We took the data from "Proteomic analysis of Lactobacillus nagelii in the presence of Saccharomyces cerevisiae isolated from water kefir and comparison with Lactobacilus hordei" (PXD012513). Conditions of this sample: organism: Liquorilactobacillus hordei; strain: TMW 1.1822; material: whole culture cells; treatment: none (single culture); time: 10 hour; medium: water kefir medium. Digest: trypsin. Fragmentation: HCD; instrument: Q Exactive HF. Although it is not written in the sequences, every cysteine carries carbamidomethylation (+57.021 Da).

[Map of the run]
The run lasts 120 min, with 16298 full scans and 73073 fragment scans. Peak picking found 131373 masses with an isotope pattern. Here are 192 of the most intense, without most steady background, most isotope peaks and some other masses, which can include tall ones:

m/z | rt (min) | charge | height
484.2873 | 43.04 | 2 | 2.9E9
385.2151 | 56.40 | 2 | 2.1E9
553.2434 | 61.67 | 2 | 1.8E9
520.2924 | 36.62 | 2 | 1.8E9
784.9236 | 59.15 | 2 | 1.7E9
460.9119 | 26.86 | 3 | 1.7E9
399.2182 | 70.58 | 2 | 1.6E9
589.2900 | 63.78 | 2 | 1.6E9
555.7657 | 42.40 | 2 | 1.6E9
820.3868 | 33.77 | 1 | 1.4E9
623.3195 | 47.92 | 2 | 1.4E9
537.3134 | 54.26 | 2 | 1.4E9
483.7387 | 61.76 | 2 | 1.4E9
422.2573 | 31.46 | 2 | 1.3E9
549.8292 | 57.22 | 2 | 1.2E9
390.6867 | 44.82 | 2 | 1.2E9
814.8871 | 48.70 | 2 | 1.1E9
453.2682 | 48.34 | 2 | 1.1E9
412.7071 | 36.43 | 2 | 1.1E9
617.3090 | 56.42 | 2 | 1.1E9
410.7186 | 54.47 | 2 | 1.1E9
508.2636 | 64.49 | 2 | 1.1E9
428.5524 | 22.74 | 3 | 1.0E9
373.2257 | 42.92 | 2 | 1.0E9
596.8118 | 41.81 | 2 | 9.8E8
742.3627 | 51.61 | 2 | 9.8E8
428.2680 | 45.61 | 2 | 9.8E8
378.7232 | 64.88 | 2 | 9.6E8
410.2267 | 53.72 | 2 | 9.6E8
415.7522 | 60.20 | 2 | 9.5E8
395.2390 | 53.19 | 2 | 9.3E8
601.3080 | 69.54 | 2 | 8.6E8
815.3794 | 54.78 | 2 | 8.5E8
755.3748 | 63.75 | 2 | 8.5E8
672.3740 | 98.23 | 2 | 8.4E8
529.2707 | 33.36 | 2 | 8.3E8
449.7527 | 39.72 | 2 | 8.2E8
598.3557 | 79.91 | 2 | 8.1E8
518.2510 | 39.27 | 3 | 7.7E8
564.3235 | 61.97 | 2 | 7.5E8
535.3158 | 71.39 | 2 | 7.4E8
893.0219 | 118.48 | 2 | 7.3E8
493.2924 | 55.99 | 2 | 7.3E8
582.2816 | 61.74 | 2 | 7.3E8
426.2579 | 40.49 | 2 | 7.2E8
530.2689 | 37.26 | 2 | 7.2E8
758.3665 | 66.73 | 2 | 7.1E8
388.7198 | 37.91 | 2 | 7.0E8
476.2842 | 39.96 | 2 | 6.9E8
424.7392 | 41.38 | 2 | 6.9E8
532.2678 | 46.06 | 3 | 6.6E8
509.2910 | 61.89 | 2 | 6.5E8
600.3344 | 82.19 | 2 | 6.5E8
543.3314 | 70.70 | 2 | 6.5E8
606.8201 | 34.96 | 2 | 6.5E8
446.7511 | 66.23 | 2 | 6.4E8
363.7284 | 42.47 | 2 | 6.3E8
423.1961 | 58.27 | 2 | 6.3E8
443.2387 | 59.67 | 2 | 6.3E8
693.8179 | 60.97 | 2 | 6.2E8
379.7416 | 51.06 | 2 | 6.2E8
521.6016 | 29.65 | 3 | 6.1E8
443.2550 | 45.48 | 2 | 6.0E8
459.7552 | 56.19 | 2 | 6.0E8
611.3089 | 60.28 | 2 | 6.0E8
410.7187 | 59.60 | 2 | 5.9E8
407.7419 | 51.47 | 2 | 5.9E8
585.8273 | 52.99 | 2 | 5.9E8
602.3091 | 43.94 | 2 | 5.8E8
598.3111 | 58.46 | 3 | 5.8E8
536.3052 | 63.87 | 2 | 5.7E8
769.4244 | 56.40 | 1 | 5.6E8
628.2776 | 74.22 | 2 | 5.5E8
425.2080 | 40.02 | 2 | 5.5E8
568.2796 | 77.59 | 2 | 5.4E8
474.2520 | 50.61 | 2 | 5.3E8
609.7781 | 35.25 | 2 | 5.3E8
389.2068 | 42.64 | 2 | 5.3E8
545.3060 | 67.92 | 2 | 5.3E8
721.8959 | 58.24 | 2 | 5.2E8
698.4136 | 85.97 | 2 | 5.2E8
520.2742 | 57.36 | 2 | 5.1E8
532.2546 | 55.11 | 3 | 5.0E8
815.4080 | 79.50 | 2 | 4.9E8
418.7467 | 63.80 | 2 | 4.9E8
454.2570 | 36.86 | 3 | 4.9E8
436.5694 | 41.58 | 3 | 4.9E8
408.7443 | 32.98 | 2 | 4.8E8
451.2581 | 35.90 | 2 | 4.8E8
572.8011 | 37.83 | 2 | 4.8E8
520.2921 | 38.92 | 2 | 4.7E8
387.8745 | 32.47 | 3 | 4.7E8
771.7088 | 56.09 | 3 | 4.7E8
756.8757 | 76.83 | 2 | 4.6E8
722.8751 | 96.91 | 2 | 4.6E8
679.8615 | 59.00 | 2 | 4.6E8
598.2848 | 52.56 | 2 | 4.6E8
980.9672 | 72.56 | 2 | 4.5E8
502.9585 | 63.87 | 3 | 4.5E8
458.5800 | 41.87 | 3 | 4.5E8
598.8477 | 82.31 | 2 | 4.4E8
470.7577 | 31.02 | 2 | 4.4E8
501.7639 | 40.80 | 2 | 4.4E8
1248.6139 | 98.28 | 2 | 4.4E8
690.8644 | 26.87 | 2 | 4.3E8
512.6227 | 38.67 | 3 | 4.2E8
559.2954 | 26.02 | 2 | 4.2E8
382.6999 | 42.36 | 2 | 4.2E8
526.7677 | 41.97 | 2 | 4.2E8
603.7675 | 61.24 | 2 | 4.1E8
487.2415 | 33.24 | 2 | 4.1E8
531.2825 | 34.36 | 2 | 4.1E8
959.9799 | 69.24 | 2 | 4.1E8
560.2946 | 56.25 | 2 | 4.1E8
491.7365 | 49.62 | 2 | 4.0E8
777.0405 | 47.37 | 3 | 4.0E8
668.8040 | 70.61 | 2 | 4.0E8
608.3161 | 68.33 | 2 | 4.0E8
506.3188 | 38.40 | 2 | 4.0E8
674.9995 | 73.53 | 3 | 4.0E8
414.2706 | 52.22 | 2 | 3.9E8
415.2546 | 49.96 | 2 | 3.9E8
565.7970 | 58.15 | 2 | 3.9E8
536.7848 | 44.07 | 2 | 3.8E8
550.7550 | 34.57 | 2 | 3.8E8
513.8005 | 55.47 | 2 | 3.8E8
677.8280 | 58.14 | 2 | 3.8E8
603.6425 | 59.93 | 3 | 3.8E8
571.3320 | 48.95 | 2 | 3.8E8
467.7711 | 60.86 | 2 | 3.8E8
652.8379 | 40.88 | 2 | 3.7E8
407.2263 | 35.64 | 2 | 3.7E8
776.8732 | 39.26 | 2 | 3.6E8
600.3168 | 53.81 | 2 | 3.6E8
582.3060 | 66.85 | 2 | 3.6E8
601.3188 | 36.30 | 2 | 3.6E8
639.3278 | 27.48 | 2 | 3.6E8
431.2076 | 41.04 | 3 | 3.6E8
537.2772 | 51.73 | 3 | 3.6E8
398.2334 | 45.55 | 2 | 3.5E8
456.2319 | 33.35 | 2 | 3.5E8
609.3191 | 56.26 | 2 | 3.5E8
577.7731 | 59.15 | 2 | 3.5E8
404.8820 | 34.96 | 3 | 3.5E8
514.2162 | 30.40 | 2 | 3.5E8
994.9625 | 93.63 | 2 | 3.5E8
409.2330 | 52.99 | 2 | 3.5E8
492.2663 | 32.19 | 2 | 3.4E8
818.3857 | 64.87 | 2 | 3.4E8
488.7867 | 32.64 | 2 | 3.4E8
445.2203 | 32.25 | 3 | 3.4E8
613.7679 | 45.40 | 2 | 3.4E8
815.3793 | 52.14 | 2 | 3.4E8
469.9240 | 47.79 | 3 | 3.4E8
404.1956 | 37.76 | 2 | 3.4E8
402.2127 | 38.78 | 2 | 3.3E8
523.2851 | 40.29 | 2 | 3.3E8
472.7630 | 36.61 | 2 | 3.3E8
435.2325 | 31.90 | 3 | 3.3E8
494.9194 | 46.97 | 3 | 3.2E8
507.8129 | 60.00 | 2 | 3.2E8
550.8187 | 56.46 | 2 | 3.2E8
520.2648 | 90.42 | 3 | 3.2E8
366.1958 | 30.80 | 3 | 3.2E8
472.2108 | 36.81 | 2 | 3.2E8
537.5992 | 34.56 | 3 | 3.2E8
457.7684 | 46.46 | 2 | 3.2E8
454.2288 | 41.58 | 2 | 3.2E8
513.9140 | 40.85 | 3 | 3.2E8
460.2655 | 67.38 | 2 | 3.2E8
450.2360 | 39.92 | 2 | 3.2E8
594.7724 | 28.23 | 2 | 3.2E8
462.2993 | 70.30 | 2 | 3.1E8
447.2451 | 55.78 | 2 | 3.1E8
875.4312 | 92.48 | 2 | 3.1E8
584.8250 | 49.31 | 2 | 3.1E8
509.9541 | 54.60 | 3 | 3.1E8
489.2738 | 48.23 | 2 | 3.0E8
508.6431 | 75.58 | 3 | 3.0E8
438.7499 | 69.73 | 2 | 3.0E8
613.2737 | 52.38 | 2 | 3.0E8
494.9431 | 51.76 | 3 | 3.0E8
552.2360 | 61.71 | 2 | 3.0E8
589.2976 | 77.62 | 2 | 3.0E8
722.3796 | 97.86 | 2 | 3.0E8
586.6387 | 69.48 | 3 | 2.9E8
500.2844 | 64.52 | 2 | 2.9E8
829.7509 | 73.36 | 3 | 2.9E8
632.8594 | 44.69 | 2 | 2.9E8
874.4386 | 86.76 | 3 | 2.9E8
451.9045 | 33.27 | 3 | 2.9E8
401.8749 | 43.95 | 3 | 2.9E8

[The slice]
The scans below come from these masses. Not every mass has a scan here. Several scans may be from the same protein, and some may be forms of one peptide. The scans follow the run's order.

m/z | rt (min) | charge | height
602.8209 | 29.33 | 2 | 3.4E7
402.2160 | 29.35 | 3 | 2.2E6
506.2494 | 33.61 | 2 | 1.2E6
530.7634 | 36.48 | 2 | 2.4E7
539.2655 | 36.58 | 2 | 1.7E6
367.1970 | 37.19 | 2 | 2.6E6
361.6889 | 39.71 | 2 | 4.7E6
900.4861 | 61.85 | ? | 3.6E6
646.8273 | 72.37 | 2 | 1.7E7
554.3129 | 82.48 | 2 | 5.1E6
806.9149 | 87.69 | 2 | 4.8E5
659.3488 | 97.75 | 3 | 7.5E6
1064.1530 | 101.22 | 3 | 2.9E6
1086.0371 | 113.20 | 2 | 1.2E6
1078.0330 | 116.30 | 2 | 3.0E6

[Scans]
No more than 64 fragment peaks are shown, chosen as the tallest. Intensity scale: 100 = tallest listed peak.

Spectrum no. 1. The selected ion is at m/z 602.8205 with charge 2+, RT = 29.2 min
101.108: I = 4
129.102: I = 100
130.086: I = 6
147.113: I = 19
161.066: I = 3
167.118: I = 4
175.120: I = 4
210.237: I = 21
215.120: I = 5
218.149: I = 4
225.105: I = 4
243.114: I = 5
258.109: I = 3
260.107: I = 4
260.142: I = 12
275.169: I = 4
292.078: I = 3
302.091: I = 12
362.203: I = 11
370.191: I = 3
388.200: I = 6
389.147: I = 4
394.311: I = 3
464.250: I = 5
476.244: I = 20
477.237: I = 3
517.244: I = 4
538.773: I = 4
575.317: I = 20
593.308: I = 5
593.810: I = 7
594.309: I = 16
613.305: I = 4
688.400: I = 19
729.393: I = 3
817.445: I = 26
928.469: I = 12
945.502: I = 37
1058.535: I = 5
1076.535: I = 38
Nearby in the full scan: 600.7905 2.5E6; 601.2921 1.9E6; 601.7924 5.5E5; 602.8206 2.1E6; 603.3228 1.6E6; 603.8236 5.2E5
Assignments: y1 +K at 147.113; y2 +A at 218.149; y3 +G at 275.169; y4 +S at 362.203; y5 +N at 476.244; y6 +V at 575.317; y7 +I at 688.400; y8 +E at 817.445; y9 +Q at 945.502; y10 +M at 1076.535; y10++ at 538.773; b2 +KM at 260.142; b3 +Q at 388.200; b4 +E at 517.244; b6 +IV at 729.393; b10 at 1058.535; y1-H2O at 129.102; y1-NH3 at 130.086; y9-NH3 at 928.469; y9-H2O++ at 464.250; b2-NH3 at 243.114; b3-H2O at 370.191; b5-NH3 at 613.305; a1 at 101.108; precursor-H2O++ at 593.810; precursor-NH3++ at 594.309; int(QE) at 258.109; int(MQ) at 260.107; int(MQE) at 389.147
Ranked matches:
1) KMQEIVNSGAK (prob. 99%)

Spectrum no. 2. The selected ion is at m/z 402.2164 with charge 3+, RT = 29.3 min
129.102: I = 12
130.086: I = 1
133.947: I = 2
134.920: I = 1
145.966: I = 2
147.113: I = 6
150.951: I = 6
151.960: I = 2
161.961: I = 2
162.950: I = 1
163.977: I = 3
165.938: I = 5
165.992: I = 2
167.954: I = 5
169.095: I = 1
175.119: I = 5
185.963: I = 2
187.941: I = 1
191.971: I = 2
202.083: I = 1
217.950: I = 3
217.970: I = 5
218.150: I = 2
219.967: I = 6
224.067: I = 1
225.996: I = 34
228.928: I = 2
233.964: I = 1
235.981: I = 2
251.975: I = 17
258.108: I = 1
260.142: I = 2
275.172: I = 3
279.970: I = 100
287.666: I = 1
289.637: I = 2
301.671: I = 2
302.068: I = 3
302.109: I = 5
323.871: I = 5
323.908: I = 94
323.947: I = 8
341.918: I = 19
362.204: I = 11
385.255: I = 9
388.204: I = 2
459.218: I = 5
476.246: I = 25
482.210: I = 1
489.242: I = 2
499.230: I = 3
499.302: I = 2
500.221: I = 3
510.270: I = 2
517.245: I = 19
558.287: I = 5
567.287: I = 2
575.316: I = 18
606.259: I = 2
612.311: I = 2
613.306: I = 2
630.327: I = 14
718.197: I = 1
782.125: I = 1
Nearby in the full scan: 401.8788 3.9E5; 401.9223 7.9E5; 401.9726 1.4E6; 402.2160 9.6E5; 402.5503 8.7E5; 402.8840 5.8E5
Same neutral mass as scan 1, at another charge and at about the same time. Shared peaks include scan 1's b3, b4, y1, y2, y3, y4, y5 and y6.
Assignments: y1 +K at 147.113; y2 +A at 218.150; y3 +G at 275.172; y4 +S at 362.204; y5 +N at 476.246; y6 +V at 575.316; b2 +KM at 260.142; b3 +Q at 388.204; b4 +E at 517.245; b5 +I at 630.327; y1-H2O at 129.102; y1-NH3 at 130.086; y5-NH3 at 459.218; y6-NH3 at 558.287; b4-H2O at 499.230; b4-NH3 at 500.221; b5-H2O at 612.311; b5-NH3 at 613.306
Ranked matches:
1) KMQEIVNSGAK (prob. 99%)

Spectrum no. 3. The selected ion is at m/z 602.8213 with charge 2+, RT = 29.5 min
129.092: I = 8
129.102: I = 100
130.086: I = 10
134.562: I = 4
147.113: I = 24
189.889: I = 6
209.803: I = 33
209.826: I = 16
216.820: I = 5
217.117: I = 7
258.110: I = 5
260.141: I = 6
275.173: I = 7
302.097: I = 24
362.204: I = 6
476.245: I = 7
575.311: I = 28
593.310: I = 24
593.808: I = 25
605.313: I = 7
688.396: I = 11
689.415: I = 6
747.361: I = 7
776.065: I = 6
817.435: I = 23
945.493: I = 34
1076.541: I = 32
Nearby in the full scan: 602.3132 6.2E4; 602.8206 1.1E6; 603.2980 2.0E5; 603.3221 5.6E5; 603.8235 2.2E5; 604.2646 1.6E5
Same neutral mass as scan 2, at another charge and at about the same time. Recurring here: that scan's b2, y1, y3, y4, y5 and y6.
Assignments: y1 +K at 147.113; y3 +GA at 275.173; y4 +S at 362.204; y5 +N at 476.245; y6 +V at 575.311; y7 +I at 688.396; y8 +E at 817.435; y9 +Q at 945.493; y10 +M at 1076.541; b2 +KM at 260.141; y1-H2O at 129.102; y1-NH3 at 130.086; precursor-H2O++ at 593.808
Ranked matches:
1) KMQEIVNSGAK (prob. 99%)

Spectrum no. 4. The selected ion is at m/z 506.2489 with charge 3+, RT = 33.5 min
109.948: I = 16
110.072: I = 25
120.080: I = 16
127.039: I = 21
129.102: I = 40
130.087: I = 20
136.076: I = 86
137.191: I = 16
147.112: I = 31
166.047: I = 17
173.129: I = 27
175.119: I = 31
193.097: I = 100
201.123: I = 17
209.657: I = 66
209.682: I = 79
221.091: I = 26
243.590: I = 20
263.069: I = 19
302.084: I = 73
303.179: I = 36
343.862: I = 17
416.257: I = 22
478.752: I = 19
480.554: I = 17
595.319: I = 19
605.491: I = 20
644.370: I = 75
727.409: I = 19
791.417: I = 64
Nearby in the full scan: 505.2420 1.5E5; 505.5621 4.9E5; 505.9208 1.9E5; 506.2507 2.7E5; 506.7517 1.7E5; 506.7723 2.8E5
Assignments: none made
Ranked matches: unknown

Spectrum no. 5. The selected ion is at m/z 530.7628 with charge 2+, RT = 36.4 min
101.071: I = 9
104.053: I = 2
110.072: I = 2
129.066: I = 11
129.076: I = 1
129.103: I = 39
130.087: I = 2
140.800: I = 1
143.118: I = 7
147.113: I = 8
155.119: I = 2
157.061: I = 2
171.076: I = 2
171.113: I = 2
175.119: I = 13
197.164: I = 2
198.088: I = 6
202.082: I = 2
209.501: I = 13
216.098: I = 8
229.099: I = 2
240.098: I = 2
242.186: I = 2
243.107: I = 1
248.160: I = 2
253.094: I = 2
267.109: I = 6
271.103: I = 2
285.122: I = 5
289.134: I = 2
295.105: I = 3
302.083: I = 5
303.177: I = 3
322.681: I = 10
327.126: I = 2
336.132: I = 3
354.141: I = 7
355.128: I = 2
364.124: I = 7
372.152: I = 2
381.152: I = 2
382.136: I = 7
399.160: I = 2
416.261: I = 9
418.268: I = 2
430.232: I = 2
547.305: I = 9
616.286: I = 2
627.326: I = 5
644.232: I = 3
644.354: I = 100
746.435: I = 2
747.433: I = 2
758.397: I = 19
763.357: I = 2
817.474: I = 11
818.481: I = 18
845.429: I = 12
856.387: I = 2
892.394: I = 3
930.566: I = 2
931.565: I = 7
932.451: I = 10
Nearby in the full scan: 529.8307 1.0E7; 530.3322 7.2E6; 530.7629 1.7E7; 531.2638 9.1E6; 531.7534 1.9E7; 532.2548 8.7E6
Assignments: y1 +R at 175.119; y2 +Q at 303.177; y3 +L at 416.261; y4 +M at 547.305; y5 +P at 644.354; y5++ at 322.681; y6 +N at 758.397; y7 +S at 845.429; b2 +GA at 129.066; b3 +S at 216.098; y5-NH3 at 627.326; b3-H2O at 198.088; b4-H2O at 285.122; b5-H2O at 399.160; a2 at 101.071; int(SN) at 202.082; int(PM) at 229.099; imm M at 104.053
Ranked matches:
1) GASSNPMLQR (prob. 99%)

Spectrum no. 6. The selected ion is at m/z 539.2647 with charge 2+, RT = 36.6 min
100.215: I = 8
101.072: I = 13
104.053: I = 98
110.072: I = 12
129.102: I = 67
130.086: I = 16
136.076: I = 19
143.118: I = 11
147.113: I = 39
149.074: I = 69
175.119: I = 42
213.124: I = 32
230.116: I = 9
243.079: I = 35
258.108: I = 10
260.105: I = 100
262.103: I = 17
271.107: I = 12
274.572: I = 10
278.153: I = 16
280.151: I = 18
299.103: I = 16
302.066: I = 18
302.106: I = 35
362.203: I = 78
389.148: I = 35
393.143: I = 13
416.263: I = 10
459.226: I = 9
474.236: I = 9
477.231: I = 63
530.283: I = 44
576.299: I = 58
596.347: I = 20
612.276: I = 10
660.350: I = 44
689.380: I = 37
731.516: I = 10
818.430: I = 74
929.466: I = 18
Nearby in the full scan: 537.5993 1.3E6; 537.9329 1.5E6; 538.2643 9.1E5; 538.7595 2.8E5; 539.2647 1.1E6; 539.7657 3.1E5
Assignments: y1 +K at 147.113; y4 +SGA at 362.203; y5 +N[+0.9840] at 477.231; y6 +V at 576.299; y7 +I at 689.380; y8 +E at 818.430; b2 +MQ at 260.105; b3 +E at 389.148; y1-H2O at 129.102; y1-NH3 at 130.086; y5-H2O at 459.226; y5-H2O++ at 230.116; y9-NH3 at 929.466; b2-NH3 at 243.079; int(QE) at 258.108; imm Q at 101.072; imm M at 104.053
Ranked matches:
1) MQEIVN[+0.9840]SGAK (prob. 99%)

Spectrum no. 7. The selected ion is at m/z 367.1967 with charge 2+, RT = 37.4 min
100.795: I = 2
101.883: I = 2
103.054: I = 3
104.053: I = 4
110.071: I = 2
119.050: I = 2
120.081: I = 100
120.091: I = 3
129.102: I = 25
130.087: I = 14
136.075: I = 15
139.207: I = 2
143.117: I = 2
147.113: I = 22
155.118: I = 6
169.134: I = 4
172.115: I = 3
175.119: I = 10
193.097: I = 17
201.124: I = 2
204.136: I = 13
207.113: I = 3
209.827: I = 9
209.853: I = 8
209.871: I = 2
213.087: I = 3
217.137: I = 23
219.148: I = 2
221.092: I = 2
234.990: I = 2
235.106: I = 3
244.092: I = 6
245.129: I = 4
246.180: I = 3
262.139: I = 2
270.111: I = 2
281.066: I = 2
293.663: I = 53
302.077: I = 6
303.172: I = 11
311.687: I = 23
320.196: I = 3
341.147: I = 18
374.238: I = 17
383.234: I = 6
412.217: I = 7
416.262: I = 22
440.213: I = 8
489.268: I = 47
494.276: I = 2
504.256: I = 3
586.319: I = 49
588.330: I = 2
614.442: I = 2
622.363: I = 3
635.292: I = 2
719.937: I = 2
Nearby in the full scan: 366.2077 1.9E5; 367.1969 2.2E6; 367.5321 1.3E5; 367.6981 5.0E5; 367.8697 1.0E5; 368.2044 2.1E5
Assignments: y1 +K at 147.113; y2 +V at 246.180; y4 +GA at 374.238; y5 +D at 489.268; y6 +P at 586.319; y6++ at 293.663; b2 +FP at 245.129; y1-H2O at 129.102; y1-NH3 at 130.087; a2 at 217.137; int(PD) at 213.087; int(DGA) at 244.092; int(PDGA) at 341.147; int(PDGAV) at 440.213; imm F at 120.081
Ranked matches:
1) FPDGAVK (prob. 98%)

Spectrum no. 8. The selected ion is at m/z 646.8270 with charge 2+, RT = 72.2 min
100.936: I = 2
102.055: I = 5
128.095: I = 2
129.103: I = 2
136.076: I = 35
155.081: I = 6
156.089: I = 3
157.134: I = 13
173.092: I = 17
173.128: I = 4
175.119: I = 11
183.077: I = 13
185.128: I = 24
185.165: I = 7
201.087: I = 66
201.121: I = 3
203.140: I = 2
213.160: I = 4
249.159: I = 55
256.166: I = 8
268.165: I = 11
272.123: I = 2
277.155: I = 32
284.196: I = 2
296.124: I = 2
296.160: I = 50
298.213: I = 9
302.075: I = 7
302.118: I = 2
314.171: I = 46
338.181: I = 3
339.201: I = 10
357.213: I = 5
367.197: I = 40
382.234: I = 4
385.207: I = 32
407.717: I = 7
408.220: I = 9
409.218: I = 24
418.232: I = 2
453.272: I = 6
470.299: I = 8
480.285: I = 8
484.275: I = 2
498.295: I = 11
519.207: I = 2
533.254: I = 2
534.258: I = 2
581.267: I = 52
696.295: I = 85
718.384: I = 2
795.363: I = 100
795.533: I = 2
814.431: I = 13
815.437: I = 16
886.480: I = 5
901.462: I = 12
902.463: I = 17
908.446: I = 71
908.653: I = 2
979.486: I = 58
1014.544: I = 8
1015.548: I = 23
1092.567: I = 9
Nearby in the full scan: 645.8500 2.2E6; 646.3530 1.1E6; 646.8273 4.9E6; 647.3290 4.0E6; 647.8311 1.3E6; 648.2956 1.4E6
Assignments: y1 +R at 175.119; y2 +Y at 338.181; y3 +A at 409.218; y5 +GD at 581.267; y6 +D at 696.295; y7 +V at 795.363; y8 +L at 908.446; y9 +A at 979.486; y10 +L at 1092.567; b2 +EA at 201.087; b3 +L at 314.171; b4 +A at 385.207; b5 +L at 498.295; b2-H2O at 183.077; b3-H2O at 296.160; b4-H2O at 367.197; b5-H2O at 480.285; a1 at 102.055; a2 at 173.092; a4 at 357.213; a5 at 470.299; int(AL-CO) at 157.134; int(AL) at 185.128; int(LV-CO) at 185.165; int(LV) at 213.160; int(ALA) at 256.166; int(VDG) at 272.123; int(ALV) at 284.196; int(LAL) at 298.213; imm Y at 136.076
Ranked matches:
1) EALALVDGDAYR (prob. 99%)

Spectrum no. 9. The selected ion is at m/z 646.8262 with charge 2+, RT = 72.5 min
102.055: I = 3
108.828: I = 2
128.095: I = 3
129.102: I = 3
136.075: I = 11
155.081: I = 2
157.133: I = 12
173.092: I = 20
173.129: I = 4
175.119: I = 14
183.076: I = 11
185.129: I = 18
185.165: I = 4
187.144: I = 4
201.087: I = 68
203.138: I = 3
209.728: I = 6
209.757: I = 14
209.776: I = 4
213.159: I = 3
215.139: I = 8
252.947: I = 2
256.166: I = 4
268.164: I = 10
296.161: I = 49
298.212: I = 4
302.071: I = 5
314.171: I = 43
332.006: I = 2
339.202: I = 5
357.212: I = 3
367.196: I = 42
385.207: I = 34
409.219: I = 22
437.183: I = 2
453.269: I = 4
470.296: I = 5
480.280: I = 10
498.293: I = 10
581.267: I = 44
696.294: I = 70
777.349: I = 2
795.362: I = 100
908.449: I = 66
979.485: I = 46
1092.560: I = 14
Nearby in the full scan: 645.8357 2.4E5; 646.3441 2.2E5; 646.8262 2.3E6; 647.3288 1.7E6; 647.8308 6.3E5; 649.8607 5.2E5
Same precursor as scan 8 and at about the same time. Shared peaks include that scan's y1, y3, y5, y6, y7, y8, y9 and y10.
Assignments: y1 +R at 175.119; y3 +AY at 409.219; y5 +GD at 581.267; y6 +D at 696.294; y7 +V at 795.362; y8 +L at 908.449; y9 +A at 979.485; y10 +L at 1092.560; b2 +EA at 201.087; b3 +L at 314.171; b4 +A at 385.207; b5 +L at 498.293; y7-H2O at 777.349; b2-H2O at 183.076; b3-H2O at 296.161; b4-H2O at 367.196; b5-H2O at 480.280; a1 at 102.055; a2 at 173.092; a4 at 357.212; a5 at 470.296; int(AL-CO) at 157.133; int(AL) at 185.129; int(LV-CO) at 185.165; int(LV) at 213.159; int(ALA) at 256.166; int(LAL) at 298.212; imm Y at 136.075
Ranked matches:
1) EALALVDGDAYR (prob. 99%)

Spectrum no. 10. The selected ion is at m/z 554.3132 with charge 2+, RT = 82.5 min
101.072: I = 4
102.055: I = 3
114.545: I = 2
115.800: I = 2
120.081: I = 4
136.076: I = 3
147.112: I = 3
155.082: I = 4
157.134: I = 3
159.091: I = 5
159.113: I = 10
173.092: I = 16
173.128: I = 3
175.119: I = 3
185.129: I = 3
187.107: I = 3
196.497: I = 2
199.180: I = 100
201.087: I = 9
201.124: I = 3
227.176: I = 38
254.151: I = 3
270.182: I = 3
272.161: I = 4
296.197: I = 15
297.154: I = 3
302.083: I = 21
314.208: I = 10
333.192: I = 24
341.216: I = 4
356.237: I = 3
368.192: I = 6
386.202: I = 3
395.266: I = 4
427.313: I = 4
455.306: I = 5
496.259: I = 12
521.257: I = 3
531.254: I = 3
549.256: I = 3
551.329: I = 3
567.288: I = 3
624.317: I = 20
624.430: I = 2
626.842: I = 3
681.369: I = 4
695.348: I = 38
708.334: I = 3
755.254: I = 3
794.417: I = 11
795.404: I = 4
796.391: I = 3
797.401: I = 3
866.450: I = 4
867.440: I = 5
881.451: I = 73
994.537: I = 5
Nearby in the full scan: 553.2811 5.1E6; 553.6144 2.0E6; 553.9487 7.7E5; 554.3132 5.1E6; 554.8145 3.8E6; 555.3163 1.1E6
Assignments: y1 +K at 147.112; y2 +W at 333.192; y3 +Y at 496.259; y4 +A at 567.288; y5 +G at 624.317; y6 +A at 695.348; y7 +V at 794.417; y8 +S at 881.451; y9 +L at 994.537; b2 +LL at 227.176; b3 +S at 314.208; b3-H2O at 296.197; b4-H2O at 395.266; a2 at 199.180; int(SV-CO) at 159.113; int(LS-CO) at 173.128; int(SV) at 187.107; int(LS) at 201.124; imm Y at 136.076; imm W at 159.091
Ranked matches:
1) LLSVAGAYWK (prob. 99%)

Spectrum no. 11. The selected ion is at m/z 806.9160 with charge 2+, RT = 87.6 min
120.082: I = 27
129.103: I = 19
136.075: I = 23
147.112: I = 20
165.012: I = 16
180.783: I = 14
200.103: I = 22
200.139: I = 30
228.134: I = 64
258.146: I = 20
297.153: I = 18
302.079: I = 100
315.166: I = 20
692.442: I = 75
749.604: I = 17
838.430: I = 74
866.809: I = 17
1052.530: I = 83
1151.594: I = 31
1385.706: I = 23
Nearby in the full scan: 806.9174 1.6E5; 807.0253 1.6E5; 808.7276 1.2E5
Assignments: y1 +K at 147.112; y8 at 838.430; y10 +DV at 1052.530; y11 +V at 1151.594; y13 +SF at 1385.706; b2 +LN at 228.134; b3 +S at 315.166; y1-H2O at 129.103; y2-H2O at 258.146; b3-H2O at 297.153; a2 at 200.139; int(AGA) at 200.103; imm F at 120.082; imm Y at 136.075
Ranked matches:
1) LNSFVDVSAGAYLEK (prob. 90%)

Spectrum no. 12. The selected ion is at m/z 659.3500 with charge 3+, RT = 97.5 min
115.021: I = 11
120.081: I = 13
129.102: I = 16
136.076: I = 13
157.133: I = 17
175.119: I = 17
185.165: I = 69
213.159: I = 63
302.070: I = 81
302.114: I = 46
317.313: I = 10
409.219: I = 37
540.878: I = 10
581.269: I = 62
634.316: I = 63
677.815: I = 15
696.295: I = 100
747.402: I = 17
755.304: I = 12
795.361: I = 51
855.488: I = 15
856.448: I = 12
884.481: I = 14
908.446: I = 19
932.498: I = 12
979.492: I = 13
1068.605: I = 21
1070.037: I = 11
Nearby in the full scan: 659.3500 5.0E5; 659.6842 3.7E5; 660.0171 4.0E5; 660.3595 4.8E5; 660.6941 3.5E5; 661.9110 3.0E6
Against scan 8, this peptide measures about 683.39 Da heavier. Recurring here: scan 8's y1, y3, y5, y6, y7, y8 and y9. Shifted by that mass: scan 8's b2 to 884.481 (b8 here), b4 to 1068.605 (b10 here).
Assignments: y1 +R at 175.119; y3 +AY at 409.219; y5 +GD at 581.269; y6 +D at 696.295; y7 +V at 795.361; y8 +L at 908.446; y9 +A at 979.492; b2 +LV at 213.159; b8 at 884.481; b10 +LA at 1068.605; a2 at 185.165; imm Y at 136.076
Ranked matches:
1) LVVDEKEALALVDGDAYR (prob. 99%)

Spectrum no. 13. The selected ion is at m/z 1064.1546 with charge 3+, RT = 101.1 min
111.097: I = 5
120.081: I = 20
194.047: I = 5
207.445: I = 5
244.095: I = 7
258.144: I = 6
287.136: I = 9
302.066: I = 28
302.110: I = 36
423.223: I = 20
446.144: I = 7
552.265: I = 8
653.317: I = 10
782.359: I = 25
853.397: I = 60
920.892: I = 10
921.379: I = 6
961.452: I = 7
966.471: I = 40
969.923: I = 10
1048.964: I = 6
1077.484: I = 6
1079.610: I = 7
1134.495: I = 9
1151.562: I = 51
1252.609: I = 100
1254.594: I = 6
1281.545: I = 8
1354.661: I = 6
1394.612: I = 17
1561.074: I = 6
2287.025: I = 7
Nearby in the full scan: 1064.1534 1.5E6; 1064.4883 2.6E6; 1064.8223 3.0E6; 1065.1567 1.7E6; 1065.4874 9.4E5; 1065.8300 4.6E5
Assignments: y3 +FEK at 423.223; y4 +E at 552.265; y5 +T at 653.317; y6 +E at 782.359; y7 +A at 853.397; y8 +I at 966.471; y10 +GQ at 1151.562; y11 +T at 1252.609; b11 at 1134.495; b12 +F at 1281.545; b13 +I at 1394.612; b18++ at 969.923; b20++ +TG at 1048.964; y2-H2O at 258.144; int(GEG) at 244.095; int(TGQ) at 287.136; imm F at 120.081
Ranked matches:
1) FGEGSVSEHGFFIDTDNVTGQIAETEFEK (prob. 90%)

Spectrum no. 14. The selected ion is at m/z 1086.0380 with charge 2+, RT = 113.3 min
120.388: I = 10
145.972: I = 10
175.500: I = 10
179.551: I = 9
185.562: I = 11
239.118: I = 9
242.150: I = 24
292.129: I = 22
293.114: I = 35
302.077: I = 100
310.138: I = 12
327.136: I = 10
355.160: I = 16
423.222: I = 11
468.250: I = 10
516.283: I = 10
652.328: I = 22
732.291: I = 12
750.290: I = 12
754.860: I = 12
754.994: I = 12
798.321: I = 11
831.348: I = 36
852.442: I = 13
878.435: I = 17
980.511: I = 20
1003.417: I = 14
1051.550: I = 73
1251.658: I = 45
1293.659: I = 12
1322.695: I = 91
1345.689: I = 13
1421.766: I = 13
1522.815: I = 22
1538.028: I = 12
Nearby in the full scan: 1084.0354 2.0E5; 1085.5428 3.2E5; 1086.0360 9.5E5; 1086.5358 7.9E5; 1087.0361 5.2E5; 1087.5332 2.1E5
Assignments: y6 at 652.328; y8 +SI at 852.442; y9 +Q at 980.511; y10 +A at 1051.550; y12 +TV at 1251.658; y13 +A at 1322.695; y14 +V at 1421.766; y15 +T at 1522.815; b7 at 750.290; b7-H2O at 732.291; b8-H2O at 831.348; b10-H2O at 1003.417
Ranked matches:
1) EFEDGATVATVAQSISM[+15.9949]SLAK (prob. 90%)

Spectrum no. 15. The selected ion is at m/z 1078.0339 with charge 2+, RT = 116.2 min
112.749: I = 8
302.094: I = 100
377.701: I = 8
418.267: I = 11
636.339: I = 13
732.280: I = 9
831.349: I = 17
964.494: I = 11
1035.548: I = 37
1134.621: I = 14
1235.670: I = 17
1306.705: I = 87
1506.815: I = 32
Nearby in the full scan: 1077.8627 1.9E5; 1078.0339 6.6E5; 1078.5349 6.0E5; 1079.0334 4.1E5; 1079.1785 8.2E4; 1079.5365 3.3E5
Compared with scan 14, this peptide measures about 16.01 Da lighter. Moved by the same mass: that scan's y10 to 1035.548, y12 to 1235.670, y13 to 1306.705, y15 to 1506.815.
Assignments: y4 at 418.267; y6 +SM at 636.339; y10 at 1035.548; y11 +V at 1134.621; y12 +T at 1235.670; y13 +A at 1306.705; y15 +TV at 1506.815; b7-H2O at 732.280; b8-H2O at 831.349
Ranked matches:
1) EFEDGATVATVAQSISMSLAK (prob. 90%)

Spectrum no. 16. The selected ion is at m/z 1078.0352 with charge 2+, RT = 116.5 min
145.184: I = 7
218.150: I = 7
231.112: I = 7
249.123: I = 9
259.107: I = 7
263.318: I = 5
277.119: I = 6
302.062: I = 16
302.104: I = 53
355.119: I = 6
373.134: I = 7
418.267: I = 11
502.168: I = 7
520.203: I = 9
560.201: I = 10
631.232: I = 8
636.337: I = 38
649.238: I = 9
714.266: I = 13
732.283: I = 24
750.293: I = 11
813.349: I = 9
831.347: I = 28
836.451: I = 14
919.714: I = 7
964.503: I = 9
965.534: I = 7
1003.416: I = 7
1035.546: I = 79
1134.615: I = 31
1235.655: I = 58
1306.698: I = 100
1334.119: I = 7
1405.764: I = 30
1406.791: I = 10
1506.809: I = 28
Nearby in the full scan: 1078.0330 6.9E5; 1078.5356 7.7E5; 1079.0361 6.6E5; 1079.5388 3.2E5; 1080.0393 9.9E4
Same precursor as scan 15 and at about the same time. The peaks in common include scan 15's y4, y6, y10, y11, y12, y13 and y15.
Assignments: y2 +AK at 218.150; y4 +SL at 418.267; y6 +SM at 636.337; y8 +SI at 836.451; y9 +Q at 964.503; y10 +A at 1035.546; y11 +V at 1134.615; y12 +T at 1235.655; y13 +A at 1306.698; y14 +V at 1405.764; y15 +T at 1506.809; b2 +EF at 277.119; b6 at 649.238; b7 +T at 750.293; b2-H2O at 259.107; b5-H2O at 560.201; b6-H2O at 631.232; b7-H2O at 732.283; b8-H2O at 831.347; a2 at 249.123; int(EDGA) at 373.134
Ranked matches:
1) EFEDGATVATVAQSISMSLAK (prob. 99%)

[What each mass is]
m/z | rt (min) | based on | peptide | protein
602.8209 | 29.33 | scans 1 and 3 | KMQEIVNSGAK | thrS
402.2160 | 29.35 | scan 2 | KMQEIVNSGAK | thrS
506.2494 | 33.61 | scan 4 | unknown | -
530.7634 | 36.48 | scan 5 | GASSNPMLQR | thrS
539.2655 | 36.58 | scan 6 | MQEIVN[+0.9840]SGAK | thrS
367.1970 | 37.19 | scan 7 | FPDGAVK | thrS
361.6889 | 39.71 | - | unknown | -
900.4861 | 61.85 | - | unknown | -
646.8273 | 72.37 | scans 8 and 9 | EALALVDGDAYR | thrS
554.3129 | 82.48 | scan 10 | LLSVAGAYWK | thrS
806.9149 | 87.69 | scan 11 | LNSFVDVSAGAYLEK | thrS
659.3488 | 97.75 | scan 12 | LVVDEKEALALVDGDAYR | thrS
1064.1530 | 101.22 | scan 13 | FGEGSVSEHGFFIDTDNVTGQIAETEFEK | thrS
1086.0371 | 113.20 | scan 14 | EFEDGATVATVAQSISM[+15.9949]SLAK | thrS
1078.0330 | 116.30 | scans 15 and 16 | EFEDGATVATVAQSISMSLAK | thrS

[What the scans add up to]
- Scans 1, 2, 3, 5, 6, 7, 8, 9, 10, 11, 12, 13, 14, 15 and 16: 10 peptides of Threonine--tRNA ligase (thrS, A0A3Q8C9X4, Liquorilactobacillus hordei). These scans cover residues 6-33, 92-120, 124-134, 138-155, 173-187 and 196-215 of its 645 residues.